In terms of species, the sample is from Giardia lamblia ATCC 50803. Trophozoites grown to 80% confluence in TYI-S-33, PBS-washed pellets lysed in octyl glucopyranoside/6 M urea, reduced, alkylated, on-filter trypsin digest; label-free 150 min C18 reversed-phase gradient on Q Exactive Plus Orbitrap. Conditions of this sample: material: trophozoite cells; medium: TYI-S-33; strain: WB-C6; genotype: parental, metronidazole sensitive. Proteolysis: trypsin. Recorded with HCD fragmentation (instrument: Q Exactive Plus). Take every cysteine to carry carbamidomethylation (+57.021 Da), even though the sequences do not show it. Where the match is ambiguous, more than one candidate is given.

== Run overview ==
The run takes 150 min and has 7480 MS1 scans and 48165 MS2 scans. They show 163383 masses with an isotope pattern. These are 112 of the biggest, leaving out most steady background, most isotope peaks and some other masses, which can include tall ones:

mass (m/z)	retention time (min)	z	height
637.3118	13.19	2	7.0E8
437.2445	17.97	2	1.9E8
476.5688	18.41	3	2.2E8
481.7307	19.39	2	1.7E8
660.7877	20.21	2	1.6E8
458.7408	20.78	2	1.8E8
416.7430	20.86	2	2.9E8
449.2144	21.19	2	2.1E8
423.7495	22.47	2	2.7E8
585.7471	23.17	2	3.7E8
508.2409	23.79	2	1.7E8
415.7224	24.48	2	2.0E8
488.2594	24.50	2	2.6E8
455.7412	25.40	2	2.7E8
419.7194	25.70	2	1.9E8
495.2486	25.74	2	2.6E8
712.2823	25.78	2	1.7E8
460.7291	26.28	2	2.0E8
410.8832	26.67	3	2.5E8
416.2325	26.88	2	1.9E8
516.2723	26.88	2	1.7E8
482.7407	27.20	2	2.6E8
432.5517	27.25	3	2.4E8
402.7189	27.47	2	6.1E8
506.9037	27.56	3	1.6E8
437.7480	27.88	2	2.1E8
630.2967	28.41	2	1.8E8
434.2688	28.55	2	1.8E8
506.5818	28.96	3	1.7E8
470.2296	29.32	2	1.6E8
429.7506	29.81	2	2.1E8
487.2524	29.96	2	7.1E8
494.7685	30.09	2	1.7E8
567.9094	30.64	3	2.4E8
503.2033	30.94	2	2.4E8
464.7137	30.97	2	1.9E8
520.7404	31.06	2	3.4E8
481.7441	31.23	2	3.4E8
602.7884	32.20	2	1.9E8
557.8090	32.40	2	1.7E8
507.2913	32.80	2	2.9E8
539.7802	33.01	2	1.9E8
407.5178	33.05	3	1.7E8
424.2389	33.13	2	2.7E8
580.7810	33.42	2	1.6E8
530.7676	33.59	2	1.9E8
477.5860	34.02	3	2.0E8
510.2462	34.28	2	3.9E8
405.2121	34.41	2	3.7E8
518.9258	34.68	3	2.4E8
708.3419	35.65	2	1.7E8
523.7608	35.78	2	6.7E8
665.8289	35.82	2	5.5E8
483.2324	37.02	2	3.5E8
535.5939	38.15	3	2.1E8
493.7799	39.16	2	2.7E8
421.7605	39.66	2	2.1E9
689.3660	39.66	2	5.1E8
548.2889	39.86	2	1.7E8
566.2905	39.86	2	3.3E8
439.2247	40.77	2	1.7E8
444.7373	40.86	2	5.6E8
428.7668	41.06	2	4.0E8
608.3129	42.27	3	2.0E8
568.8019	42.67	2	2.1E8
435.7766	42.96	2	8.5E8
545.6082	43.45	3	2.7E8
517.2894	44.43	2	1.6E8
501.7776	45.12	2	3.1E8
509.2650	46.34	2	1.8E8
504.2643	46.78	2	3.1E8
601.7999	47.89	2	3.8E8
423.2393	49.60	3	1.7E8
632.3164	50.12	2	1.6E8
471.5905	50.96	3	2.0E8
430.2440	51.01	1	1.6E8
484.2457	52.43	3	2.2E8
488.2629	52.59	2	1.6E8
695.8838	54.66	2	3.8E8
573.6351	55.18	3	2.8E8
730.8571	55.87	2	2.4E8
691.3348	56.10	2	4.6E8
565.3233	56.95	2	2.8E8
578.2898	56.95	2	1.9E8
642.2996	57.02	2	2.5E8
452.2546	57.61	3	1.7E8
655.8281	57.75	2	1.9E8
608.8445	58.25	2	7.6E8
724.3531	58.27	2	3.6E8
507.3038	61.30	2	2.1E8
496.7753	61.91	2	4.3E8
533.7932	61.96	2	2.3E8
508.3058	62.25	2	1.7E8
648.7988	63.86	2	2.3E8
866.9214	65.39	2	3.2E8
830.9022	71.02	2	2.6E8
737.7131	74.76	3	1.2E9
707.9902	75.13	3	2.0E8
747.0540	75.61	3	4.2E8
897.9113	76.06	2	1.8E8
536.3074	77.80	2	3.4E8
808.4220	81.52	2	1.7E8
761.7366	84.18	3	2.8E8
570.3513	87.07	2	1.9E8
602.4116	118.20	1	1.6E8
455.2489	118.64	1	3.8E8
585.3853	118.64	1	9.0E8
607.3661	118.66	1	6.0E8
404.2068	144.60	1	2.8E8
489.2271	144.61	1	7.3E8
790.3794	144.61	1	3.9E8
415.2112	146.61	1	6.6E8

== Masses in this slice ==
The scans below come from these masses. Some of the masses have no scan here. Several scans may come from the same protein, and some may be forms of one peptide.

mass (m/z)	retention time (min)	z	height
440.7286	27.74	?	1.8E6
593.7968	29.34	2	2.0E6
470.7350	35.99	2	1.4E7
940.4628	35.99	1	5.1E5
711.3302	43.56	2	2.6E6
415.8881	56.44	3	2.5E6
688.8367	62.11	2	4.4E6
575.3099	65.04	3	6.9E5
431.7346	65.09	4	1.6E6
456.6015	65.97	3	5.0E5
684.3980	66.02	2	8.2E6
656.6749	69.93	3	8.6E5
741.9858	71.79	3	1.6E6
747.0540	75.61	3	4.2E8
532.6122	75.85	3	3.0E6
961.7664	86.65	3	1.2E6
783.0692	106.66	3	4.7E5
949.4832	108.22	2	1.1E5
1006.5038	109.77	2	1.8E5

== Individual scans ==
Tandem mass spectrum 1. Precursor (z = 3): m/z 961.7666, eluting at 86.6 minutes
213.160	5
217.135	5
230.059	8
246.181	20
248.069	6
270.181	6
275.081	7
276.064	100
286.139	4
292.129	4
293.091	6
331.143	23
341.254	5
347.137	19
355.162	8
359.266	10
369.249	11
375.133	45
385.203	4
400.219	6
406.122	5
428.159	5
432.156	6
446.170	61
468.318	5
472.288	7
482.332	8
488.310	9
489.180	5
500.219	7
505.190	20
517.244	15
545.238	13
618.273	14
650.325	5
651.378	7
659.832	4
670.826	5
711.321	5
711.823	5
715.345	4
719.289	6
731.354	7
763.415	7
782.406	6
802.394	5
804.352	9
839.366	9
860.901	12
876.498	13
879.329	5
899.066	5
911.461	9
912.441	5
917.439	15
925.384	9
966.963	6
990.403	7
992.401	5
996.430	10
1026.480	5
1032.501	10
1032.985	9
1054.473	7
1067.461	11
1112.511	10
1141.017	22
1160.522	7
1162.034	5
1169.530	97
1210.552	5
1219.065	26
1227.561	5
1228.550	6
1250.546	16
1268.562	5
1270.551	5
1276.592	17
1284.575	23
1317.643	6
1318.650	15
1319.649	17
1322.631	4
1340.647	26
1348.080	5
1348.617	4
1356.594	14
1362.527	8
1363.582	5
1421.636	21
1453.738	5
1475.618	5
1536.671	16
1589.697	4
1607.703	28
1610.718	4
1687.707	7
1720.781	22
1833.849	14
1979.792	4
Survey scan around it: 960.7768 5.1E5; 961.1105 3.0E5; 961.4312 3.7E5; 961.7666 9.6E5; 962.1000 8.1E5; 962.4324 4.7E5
Match: AVCDVGGCMVIIADHGNSDEMYEIVK isolated at M+1 - near certain
Ions assigned:
213.160 int VI
246.181 y2
248.069 int CD-CO
275.081 int GGC
276.064 int CD
331.143 b3
341.254 y3-H2O
359.266 y3
375.133 int VCD
406.122 int GGCM
428.159 b4-H2O
432.156 int CDVG
446.170 b4
488.310 y4
517.244 a5
545.238 b5
651.378 y5
711.321 y12++
711.823 y12++ isotope
782.406 y6
804.352 y14++
860.901 y15++
911.461 y7
917.439 y16++
966.963 y17++
1026.480 y8
1032.501 y18++
1112.511 y19++
1141.017 y20++
1160.522 y21-H2O++
1169.530 y21++
1219.065 y22++
1227.561 y10
1276.592 y23++
1284.575 y11
1348.080 y24-NH3++
1356.594 y24++
1421.636 y12
1536.671 y13
1589.697 y14-H2O
1607.703 y14
1720.781 y15
1833.849 y16

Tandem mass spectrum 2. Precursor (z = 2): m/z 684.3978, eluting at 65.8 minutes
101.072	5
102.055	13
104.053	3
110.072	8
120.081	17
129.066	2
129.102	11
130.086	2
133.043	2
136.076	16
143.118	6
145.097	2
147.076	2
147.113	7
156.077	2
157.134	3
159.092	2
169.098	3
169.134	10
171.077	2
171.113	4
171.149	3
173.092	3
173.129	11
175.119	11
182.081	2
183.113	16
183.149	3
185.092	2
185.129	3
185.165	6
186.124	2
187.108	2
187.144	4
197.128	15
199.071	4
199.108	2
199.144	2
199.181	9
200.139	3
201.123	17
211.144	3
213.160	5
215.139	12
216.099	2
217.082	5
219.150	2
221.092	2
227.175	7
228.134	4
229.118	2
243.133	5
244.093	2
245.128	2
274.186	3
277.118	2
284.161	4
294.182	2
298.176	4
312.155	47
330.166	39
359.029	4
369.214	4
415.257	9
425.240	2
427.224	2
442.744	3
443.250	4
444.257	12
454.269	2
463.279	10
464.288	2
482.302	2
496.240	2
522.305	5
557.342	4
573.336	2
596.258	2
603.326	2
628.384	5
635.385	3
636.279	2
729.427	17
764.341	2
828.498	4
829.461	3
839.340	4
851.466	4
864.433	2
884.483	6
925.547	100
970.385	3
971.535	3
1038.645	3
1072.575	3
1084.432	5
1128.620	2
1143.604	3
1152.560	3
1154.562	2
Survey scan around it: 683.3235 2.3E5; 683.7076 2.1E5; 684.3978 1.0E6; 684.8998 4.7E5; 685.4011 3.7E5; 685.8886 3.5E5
Match: LSEIPVTALPATR - near certain
Ions assigned:
102.055 imm E
145.097 int TA-CO
157.134 int AL-CO
169.098 int PA
169.134 int PV-CO
173.092 int TA
173.129 a2
175.119 y1
183.113 b2-H2O
183.149 int IP-CO
185.129 int AL
197.128 int PV
199.071 int SE-H2O
201.123 b2
211.144 int IP
215.139 int EI-CO
217.082 int SE
243.133 int EI
298.176 int PVT
312.155 b3-H2O
330.166 b3
369.214 int PVTA
415.257 a4
425.240 b4-H2O
443.250 b4
444.257 y4
454.269 y9-H2O++
463.279 y9++
482.302 int PVTAL
557.342 y5
628.384 y6
729.427 y7
828.498 y8
925.547 y9

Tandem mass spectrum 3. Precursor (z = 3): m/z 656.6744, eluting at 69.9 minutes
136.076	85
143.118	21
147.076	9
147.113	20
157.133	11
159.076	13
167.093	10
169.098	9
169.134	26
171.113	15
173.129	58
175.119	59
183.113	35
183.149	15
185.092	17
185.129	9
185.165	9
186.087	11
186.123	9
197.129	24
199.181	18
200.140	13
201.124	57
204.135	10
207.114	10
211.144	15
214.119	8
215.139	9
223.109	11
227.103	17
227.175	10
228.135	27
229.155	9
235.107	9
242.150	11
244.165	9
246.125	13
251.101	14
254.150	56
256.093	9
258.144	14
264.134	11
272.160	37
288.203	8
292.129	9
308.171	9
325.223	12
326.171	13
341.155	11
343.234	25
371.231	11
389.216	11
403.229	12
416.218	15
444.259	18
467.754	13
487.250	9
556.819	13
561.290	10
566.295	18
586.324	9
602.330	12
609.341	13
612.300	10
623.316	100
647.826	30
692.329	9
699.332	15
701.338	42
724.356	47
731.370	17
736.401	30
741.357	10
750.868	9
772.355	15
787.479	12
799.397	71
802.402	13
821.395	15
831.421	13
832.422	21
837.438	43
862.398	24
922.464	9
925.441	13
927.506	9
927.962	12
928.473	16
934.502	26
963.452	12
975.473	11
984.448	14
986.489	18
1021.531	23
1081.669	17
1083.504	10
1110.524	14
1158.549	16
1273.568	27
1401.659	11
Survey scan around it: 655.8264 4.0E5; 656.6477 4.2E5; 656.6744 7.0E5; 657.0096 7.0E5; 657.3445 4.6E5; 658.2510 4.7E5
Match: ISAVPVKDGDSYIGYIDR - near certain
Ions assigned:
136.076 imm Y
143.118 int AV-CO
159.076 int SA
169.134 int VP-CO
171.113 int AV
173.129 a2
175.119 y1
183.113 b2-H2O
197.129 int VP
201.124 b2
223.109 int SY-CO
244.165 a3
251.101 int SY
254.150 b3-H2O
258.144 int SAV
272.160 b3
325.223 int PVK
343.234 a4
371.231 b4
403.229 y3
566.295 y4
612.300 int PVKDGD
623.316 y5
692.329 y12-H2O++
701.338 y12++
736.401 y6
750.868 y13++
799.397 y14++
831.421 b16-NH3++
927.962 y17++
986.489 y8
1083.504 y9-H2O
1158.549 y10
1273.568 y11
1401.659 y12

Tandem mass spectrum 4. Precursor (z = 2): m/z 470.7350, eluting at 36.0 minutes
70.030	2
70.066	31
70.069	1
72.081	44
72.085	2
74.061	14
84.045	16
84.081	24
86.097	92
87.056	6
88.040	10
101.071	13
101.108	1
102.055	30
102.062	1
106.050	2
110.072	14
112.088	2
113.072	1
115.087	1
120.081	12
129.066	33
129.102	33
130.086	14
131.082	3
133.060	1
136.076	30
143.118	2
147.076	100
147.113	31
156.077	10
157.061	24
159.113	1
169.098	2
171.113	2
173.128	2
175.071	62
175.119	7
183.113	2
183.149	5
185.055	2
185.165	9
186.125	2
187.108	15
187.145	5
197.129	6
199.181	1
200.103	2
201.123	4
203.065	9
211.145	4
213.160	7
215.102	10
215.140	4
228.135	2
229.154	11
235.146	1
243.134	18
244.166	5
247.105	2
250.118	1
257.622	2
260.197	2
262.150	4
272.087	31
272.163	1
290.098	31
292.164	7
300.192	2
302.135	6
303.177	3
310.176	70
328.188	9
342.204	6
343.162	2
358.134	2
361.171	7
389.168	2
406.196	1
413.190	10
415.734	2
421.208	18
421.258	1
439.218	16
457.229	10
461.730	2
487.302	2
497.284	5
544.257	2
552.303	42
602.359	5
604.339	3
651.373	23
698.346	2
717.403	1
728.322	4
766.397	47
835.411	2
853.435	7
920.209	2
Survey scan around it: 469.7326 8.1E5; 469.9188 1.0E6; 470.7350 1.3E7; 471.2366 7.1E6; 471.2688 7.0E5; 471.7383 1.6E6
Match: SSDVLEYK - near certain
Ions assigned:
72.081 imm V
84.045 imm E-H2O
84.081 imm K-NH3
86.097 imm L/I
88.040 imm D
101.108 imm K
102.055 imm E
129.102 y1-H2O
130.086 y1-NH3
136.076 imm Y
147.076 a2
147.113 y1
157.061 b2-H2O
175.071 b2
185.055 int SD-H2O
185.165 int VL-CO
187.108 int DV-CO
203.065 int SD
213.160 int VL
215.102 int DV
215.140 int LE-CO
243.134 int LE
272.087 b3-H2O
290.098 b3
292.164 y2-H2O
302.135 int SDV
310.176 y2
328.188 int DVL
342.204 int VLE
361.171 a4
389.168 b4
406.196 int LEY
421.208 y3-H2O
439.218 y3
457.229 int DVLE
461.730 precursor-H2O++
552.303 y4
651.373 y5
766.397 y6
853.435 y7

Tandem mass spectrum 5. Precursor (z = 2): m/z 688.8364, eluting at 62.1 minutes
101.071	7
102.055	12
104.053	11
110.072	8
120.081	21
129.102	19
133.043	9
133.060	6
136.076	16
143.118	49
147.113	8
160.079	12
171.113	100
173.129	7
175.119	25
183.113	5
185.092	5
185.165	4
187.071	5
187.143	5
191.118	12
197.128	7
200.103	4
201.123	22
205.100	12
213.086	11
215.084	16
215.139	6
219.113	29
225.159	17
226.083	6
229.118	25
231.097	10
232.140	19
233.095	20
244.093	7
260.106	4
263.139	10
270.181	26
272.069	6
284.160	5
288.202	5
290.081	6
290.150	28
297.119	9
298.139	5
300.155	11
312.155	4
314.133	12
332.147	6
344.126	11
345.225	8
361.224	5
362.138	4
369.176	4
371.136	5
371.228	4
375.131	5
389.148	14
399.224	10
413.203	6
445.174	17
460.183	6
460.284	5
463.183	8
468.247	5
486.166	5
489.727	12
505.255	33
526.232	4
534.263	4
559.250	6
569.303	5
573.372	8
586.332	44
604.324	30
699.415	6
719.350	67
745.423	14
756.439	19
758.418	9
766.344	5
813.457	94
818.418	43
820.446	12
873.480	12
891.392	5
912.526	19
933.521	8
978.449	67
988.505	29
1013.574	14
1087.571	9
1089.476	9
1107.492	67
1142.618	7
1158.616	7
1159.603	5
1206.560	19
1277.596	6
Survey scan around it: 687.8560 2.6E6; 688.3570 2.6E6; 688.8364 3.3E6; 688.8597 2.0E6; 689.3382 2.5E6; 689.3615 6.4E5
Match: VAVECVDVCLGR - near certain
Ions assigned:
102.055 imm E
133.043 imm C(cam)
143.118 a2
171.113 b2
175.119 y1
232.140 y2
270.181 b3
300.155 int AVE
345.225 y3
371.136 int VEC-H2O
371.228 a4
375.131 int CVD
389.148 int VEC
399.224 b4
460.183 int AVEC
489.727 y8++
505.255 y4
559.250 b5
604.324 y5
719.350 y6
818.418 y7
978.449 y8
1089.476 y9-H2O
1107.492 y9
1206.560 y10
1277.596 y11

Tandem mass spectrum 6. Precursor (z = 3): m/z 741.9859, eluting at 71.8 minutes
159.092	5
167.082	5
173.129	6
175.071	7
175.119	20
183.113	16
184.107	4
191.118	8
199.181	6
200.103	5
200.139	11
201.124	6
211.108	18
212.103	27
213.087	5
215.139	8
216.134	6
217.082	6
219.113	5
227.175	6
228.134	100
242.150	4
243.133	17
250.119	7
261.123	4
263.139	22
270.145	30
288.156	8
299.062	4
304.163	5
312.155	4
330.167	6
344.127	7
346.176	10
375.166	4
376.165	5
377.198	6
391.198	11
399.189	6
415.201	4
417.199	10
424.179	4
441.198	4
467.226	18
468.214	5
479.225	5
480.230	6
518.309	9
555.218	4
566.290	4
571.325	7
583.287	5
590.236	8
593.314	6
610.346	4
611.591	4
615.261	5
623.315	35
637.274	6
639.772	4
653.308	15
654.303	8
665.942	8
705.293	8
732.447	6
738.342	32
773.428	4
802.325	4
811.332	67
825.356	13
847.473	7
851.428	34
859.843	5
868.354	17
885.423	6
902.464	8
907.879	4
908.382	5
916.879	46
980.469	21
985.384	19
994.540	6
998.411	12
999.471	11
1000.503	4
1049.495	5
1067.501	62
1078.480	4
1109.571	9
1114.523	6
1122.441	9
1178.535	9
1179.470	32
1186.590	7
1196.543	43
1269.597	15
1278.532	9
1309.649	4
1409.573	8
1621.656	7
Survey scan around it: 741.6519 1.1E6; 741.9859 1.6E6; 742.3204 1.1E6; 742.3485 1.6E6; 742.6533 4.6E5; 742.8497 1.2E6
Match: LNYPNPDMVGHCGDFEMAR isolated at M+1 - near certain
Ions assigned:
175.119 y1
200.139 a2
211.108 b2-NH3
228.134 b2
344.127 int PDM
375.166 int NYP
377.198 y3
391.198 b3
590.236 y10++
611.591 y16+++
637.274 int PDMVGH
639.772 y11++
653.308 y5
665.942 y17+++
705.293 y12++
802.325 y14-H2O++
811.332 y14++
825.356 y7
859.843 y15-NH3++
868.354 y15++
907.879 y16-H2O++
908.382 y16-H2O++ isotope
916.879 y16++
985.384 y8
998.411 y17++
1122.441 y9
1179.470 y10
1278.532 y11
1409.573 y12
1621.656 y14

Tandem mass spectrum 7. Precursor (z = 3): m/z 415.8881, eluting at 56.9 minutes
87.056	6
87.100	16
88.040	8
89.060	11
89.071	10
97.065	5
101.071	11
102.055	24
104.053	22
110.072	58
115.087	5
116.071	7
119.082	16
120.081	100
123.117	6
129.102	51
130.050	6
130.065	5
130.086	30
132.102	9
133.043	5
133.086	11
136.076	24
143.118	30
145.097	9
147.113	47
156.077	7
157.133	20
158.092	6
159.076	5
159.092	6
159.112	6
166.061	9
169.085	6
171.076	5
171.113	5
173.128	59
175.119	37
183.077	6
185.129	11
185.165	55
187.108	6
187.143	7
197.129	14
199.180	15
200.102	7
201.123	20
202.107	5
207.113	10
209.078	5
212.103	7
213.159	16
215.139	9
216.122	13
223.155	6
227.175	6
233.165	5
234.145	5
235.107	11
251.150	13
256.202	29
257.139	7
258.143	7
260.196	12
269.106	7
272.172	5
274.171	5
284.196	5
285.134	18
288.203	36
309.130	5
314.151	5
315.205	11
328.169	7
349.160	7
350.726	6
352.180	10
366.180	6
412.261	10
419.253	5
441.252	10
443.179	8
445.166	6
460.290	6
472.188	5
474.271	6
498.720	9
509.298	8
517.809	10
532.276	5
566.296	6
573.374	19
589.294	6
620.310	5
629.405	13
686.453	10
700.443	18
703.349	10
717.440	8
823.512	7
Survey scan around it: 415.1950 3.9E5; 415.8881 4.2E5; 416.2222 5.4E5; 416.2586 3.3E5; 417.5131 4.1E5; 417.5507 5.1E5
Match: TCFHPMVLIK - near certain
Ions assigned:
104.053 imm M
110.072 imm H
120.081 imm F
129.102 y1-H2O
130.086 y1-NH3
133.043 imm C(cam)
147.113 y1
187.143 y3++
260.196 y2
328.169 int PMV
350.726 y6++
419.253 y7++
441.252 int PMVL
445.166 int CFH
700.443 y6

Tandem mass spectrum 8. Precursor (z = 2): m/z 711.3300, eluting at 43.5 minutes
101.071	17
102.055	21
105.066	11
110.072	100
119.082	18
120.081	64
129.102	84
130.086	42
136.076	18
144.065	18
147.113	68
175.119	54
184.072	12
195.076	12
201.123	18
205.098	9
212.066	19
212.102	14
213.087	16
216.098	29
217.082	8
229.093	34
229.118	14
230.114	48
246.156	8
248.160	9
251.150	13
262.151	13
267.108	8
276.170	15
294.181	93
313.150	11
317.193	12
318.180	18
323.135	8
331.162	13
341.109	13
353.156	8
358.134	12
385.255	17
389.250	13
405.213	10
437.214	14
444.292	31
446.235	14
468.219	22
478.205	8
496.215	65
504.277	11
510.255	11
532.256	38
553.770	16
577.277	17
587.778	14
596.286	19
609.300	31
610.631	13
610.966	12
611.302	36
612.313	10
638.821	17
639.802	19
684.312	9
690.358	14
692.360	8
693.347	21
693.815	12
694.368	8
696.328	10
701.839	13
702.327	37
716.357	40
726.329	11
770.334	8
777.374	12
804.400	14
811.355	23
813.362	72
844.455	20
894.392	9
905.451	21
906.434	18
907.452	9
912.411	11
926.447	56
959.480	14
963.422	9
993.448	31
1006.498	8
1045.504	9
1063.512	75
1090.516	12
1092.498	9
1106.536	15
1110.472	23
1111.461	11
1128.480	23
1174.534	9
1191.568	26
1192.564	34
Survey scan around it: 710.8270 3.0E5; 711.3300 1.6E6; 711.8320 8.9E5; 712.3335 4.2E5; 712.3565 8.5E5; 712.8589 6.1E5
Match: [+42.0106]-TSQHLSDTSEFK - near certain
Ions assigned:
101.071 imm Q
102.055 imm E
110.072 imm H
120.081 imm F
129.102 y1-H2O
130.086 y1-NH3
144.065 b1
147.113 y1
201.123 int LS
213.087 b2-H2O
216.098 int SQ
217.082 int DT
251.150 int HL
276.170 y2-H2O
294.181 y2
331.162 a3
353.156 int SQH
405.213 y3-H2O
468.219 a4
478.205 b4-H2O
496.215 b4
510.255 y4
532.256 y9++
587.778 y10-NH3++
596.286 y10++
609.300 b5
611.302 y5
639.802 y11++
696.328 b6
702.327 precursor-H2O++
726.329 y6
811.355 b7
813.362 y7
894.392 b8-H2O
912.411 b8
926.447 y8
1045.504 y9-H2O
1063.512 y9
1110.472 b10-H2O
1111.461 b10-NH3
1128.480 b10
1174.534 y10-NH3
1191.568 y10
1192.564 y10 isotope

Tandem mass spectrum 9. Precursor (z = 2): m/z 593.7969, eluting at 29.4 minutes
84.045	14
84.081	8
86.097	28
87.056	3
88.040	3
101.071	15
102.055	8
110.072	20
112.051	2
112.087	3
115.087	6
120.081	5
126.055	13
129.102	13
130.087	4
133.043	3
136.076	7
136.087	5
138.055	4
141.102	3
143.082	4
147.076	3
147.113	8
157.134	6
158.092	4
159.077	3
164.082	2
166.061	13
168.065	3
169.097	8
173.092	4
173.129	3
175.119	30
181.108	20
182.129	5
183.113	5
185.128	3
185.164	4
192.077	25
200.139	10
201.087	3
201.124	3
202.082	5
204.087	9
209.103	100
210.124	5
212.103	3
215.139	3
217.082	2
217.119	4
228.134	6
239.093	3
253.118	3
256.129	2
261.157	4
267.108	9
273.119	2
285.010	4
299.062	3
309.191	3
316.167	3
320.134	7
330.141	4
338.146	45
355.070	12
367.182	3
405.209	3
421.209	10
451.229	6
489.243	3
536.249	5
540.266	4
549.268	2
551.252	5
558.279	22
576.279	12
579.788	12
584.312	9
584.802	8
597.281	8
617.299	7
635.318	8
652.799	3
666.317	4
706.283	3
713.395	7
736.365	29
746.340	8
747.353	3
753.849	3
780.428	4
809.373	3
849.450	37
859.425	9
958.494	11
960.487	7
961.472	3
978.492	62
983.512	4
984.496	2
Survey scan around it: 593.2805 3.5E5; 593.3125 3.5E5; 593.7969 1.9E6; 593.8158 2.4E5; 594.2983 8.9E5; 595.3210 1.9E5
Match: AHEITVMTER - near certain
Ions assigned:
84.045 imm E-H2O
86.097 imm L/I
102.055 imm E
110.072 imm H
112.087 imm R-NH3
158.092 y1-NH3
173.129 int TV-CO
175.119 y1
181.108 a2
183.113 int TV-H2O
201.124 int TV
209.103 b2
215.139 int IT
267.108 int HE
320.134 b3-H2O
338.146 b3
405.209 y3
451.229 b4
536.249 y4
549.268 y9-H2O++
558.279 y9++
635.318 y5
736.365 y6
849.450 y7
960.487 y8-H2O
961.472 y8-NH3
978.492 y8

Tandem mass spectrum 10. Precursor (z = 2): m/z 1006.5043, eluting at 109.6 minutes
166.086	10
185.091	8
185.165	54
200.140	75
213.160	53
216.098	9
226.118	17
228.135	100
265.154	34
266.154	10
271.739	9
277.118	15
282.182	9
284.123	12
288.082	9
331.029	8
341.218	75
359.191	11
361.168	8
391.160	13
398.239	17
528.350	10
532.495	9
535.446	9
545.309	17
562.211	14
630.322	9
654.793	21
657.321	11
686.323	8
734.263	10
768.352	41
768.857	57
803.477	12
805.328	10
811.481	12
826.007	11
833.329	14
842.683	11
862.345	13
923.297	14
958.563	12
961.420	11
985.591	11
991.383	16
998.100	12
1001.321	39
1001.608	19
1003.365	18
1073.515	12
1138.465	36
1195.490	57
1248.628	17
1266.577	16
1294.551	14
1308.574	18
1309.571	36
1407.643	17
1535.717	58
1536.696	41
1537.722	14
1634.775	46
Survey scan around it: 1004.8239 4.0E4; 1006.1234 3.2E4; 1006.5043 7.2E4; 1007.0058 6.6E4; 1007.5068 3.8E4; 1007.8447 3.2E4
Match: NLLGFEKPADYDDGVLVF - near certain
Ions assigned:
166.086 y1
200.140 a2
228.135 b2
265.154 y2
284.123 int PAD
288.082 int DDG
341.218 b3
398.239 b4
545.309 b5
562.211 int PADYD
657.321 b6-NH3
768.352 b14++
768.857 b14++ isotope
1248.628 b11
1535.717 b14
1634.775 b15

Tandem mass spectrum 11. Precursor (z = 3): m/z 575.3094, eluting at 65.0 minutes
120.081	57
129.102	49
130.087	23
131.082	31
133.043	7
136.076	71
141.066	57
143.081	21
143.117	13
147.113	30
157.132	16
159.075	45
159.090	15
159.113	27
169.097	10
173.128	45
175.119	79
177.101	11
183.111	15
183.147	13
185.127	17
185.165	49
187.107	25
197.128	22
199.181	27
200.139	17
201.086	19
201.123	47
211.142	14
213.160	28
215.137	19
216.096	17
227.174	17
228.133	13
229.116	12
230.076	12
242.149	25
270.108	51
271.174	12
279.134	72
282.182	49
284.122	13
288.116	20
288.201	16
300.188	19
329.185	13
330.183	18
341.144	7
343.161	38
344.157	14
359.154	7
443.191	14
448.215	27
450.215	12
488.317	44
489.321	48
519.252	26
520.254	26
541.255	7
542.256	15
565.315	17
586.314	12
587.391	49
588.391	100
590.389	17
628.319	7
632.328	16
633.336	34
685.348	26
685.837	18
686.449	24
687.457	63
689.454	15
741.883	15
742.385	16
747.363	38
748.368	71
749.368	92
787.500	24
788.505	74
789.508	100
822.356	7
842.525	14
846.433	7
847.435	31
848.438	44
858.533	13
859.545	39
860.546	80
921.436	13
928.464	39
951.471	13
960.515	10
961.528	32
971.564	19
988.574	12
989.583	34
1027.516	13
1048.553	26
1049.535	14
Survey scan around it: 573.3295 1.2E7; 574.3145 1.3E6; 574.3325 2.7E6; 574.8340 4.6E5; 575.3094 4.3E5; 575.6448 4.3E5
Match: AAVINDLVNMAAEHKK - very likely
Ions assigned:
129.102 y1-H2O
130.087 y1-NH3
143.081 b2
147.113 y1
242.149 b3
628.319 y11++
685.348 y12++
741.883 y13++
742.385 y13++ isotope
928.464 y8

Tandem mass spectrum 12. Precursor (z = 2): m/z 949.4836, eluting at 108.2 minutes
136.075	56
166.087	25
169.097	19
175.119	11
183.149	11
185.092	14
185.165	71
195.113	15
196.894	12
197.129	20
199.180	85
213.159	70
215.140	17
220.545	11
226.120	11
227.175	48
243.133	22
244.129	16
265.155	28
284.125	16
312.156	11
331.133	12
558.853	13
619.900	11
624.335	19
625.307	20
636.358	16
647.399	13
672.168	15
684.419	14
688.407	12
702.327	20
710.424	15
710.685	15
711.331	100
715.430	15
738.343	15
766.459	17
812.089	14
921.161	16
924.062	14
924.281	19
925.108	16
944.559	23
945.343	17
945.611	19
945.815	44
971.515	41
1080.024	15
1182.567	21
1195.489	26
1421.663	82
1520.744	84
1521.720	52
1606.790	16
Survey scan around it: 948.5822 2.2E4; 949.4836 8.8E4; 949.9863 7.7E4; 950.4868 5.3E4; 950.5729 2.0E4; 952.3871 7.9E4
Compared with scan 10, the neutral mass is about 114.04 Da lighter. Recurring here: scan 10's y1 and y2. Moved by the same mass, divided by the ion's charge: that scan's b3 to 227.175 (b2 here), b14 to 1421.663 (b13 here), b14++ to 711.331 (b13++ here), b15 to 1520.744 (b14 here).
Match: LLGFEKPADYDDGVLVF - near certain
Ions assigned:
136.075 imm Y
166.087 y1
169.097 int PA
185.165 int VL-CO
199.180 a2
213.159 int VL
227.175 b2
265.155 y2
284.125 int PAD
625.307 b11++
688.407 b6
702.327 b13-H2O++
711.331 b13++
971.515 b9
1421.663 b13
1520.744 b14

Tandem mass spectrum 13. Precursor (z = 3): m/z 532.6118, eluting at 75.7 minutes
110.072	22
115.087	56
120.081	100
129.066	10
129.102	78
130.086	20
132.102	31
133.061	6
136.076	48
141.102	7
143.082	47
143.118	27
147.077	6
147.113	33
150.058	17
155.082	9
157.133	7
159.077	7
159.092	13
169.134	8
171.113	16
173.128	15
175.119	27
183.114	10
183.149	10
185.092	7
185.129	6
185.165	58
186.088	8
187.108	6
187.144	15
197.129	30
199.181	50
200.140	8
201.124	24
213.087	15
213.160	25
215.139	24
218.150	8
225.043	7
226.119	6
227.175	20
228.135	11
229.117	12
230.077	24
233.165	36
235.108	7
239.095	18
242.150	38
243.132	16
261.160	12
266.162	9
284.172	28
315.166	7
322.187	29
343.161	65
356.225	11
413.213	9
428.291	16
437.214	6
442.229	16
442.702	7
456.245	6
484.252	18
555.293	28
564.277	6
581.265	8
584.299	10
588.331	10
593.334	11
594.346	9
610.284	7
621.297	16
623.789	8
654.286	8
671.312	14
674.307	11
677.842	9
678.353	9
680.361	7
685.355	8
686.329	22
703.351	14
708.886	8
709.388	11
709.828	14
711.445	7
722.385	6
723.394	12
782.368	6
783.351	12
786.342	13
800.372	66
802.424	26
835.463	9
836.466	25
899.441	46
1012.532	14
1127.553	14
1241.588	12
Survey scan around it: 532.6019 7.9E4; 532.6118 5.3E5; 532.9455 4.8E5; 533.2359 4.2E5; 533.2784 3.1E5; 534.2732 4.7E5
Relative to scan 11, the neutral mass is about 128.09 Da lighter. Shared peaks include that scan's b2, b3 and y1. Moved by the same mass, divided by the ion's charge: scan 11's y8 to 800.372 (y7 here), y11++ to 564.277 (y10++ here), y12++ to 621.297 (y11++ here), y13++ to 677.842 (y12++ here).
Match: AAVINDLVNMAAEHK - near certain
Ions assigned:
110.072 imm H
115.087 a2
129.102 y1-H2O
130.086 y1-NH3
143.082 b2
147.113 y1
242.150 b3
266.162 y2-H2O
284.172 y2
343.161 int IND
413.213 y3
442.229 int VIND
456.245 int INDL
484.252 y4
555.293 y5
564.277 y10++
584.299 b6
621.297 y11++
677.842 y12++
680.361 b7-NH3
686.329 y6
782.368 y7-H2O
783.351 y7-NH3
800.372 y7
899.441 y8
1012.532 y9
1127.553 y10
1241.588 y11

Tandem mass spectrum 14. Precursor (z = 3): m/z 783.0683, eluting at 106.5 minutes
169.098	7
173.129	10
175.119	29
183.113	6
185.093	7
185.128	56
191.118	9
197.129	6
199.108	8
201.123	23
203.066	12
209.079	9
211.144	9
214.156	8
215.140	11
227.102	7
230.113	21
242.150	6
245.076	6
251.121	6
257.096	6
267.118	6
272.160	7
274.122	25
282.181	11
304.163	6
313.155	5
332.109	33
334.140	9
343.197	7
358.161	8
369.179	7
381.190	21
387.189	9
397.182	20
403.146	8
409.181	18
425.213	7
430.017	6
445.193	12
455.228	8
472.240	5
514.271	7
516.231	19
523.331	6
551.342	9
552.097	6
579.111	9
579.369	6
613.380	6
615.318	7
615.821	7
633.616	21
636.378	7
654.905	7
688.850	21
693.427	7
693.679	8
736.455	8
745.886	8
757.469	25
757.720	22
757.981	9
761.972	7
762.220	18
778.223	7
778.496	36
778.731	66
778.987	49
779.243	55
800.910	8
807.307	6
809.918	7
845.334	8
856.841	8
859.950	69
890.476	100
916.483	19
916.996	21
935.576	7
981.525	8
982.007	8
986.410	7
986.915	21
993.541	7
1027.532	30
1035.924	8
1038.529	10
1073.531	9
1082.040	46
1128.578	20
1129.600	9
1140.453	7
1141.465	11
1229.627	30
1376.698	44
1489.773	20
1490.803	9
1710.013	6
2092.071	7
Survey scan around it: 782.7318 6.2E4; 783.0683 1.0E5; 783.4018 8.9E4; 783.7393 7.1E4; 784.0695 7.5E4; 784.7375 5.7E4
Match: AISDEITQIFTTHPLTQFER - near certain
Ions assigned:
175.119 y1
185.128 b2
272.160 b3
304.163 y2
332.109 int SDE
343.197 int ITQ
358.161 int DEI
369.179 b4-H2O
387.189 b4
445.193 int ISDE
472.240 int EITQ
514.271 y8++
516.231 b5
615.318 y10++
615.821 y10++ isotope
688.850 y11++
800.910 y13-NH3++
859.950 y14++
890.476 y7
916.483 y15++
1027.532 y8
1038.529 y17++
1073.531 y18-NH3++
1082.040 y18++
1128.578 y9
1229.627 y10
1376.698 y11
1489.773 y12

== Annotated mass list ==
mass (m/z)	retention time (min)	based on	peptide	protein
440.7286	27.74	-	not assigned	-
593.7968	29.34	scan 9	AHEITVMTER	phosphoglycerate mutase (2,3-diphosphoglycerate-independent) (A8BJ46)
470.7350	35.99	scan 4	SSDVLEYK	phosphoglycerate mutase (2,3-diphosphoglycerate-independent) (A8BJ46)
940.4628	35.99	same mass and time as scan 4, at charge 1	SSDVLEYK	phosphoglycerate mutase (2,3-diphosphoglycerate-independent) (A8BJ46)
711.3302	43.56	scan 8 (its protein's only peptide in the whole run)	[+42.0106]-TSQHLSDTSEFK	Centromere/microtubule binding protein CBF5 (A8BZ83) (rests on one peptide)
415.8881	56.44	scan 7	TCFHPMVLIK	Uncharacterized protein (A8BWP4)
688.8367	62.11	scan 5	VAVECVDVCLGR	phosphoglycerate mutase (2,3-diphosphoglycerate-independent) (A8BJ46)
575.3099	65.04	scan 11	AAVINDLVNMAAEHKK	Uncharacterized protein (A8BWP4)
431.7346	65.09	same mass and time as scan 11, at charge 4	AAVINDLVNMAAEHKK	Uncharacterized protein (A8BWP4)
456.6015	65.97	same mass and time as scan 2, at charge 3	LSEIPVTALPATR	Uncharacterized protein (A8BWP4)
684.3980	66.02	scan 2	LSEIPVTALPATR	Uncharacterized protein (A8BWP4)
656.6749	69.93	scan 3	ISAVPVKDGDSYIGYIDR	Uncharacterized protein (A8BWP4)
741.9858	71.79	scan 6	LNYPNPDMVGHCGDFEMAR isolated at M+1	phosphoglycerate mutase (2,3-diphosphoglycerate-independent) (A8BJ46)
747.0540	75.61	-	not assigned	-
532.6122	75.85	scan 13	AAVINDLVNMAAEHK	Uncharacterized protein (A8BWP4)
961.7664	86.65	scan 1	AVCDVGGCMVIIADHGNSDEMYEIVK isolated at M+1	phosphoglycerate mutase (2,3-diphosphoglycerate-independent) (A8BJ46)
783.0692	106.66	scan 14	AISDEITQIFTTHPLTQFER	Uncharacterized protein (A8BWP4)
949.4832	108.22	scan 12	LLGFEKPADYDDGVLVF	phosphoglycerate mutase (2,3-diphosphoglycerate-independent) (A8BJ46)
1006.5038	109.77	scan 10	NLLGFEKPADYDDGVLVF	phosphoglycerate mutase (2,3-diphosphoglycerate-independent) (A8BJ46)

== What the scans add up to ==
- Scans 1, 4, 5, 6, 9, 10 and 12: 7 peptides of phosphoglycerate mutase (2,3-diphosphoglycerate-independent) (GL50803_008822, A8BJ46). These scans cover residues 434-443, 458-488, 492-517, 547-554 and 572-589 of its 589 residues.
- Scans 2, 3, 7, 11, 13 and 14: 6 peptides of Uncharacterized protein (GL50803_008692, A8BWP4). These scans cover residues 6-18, 45-62, 92-121 and 177-192 of its 331 residues.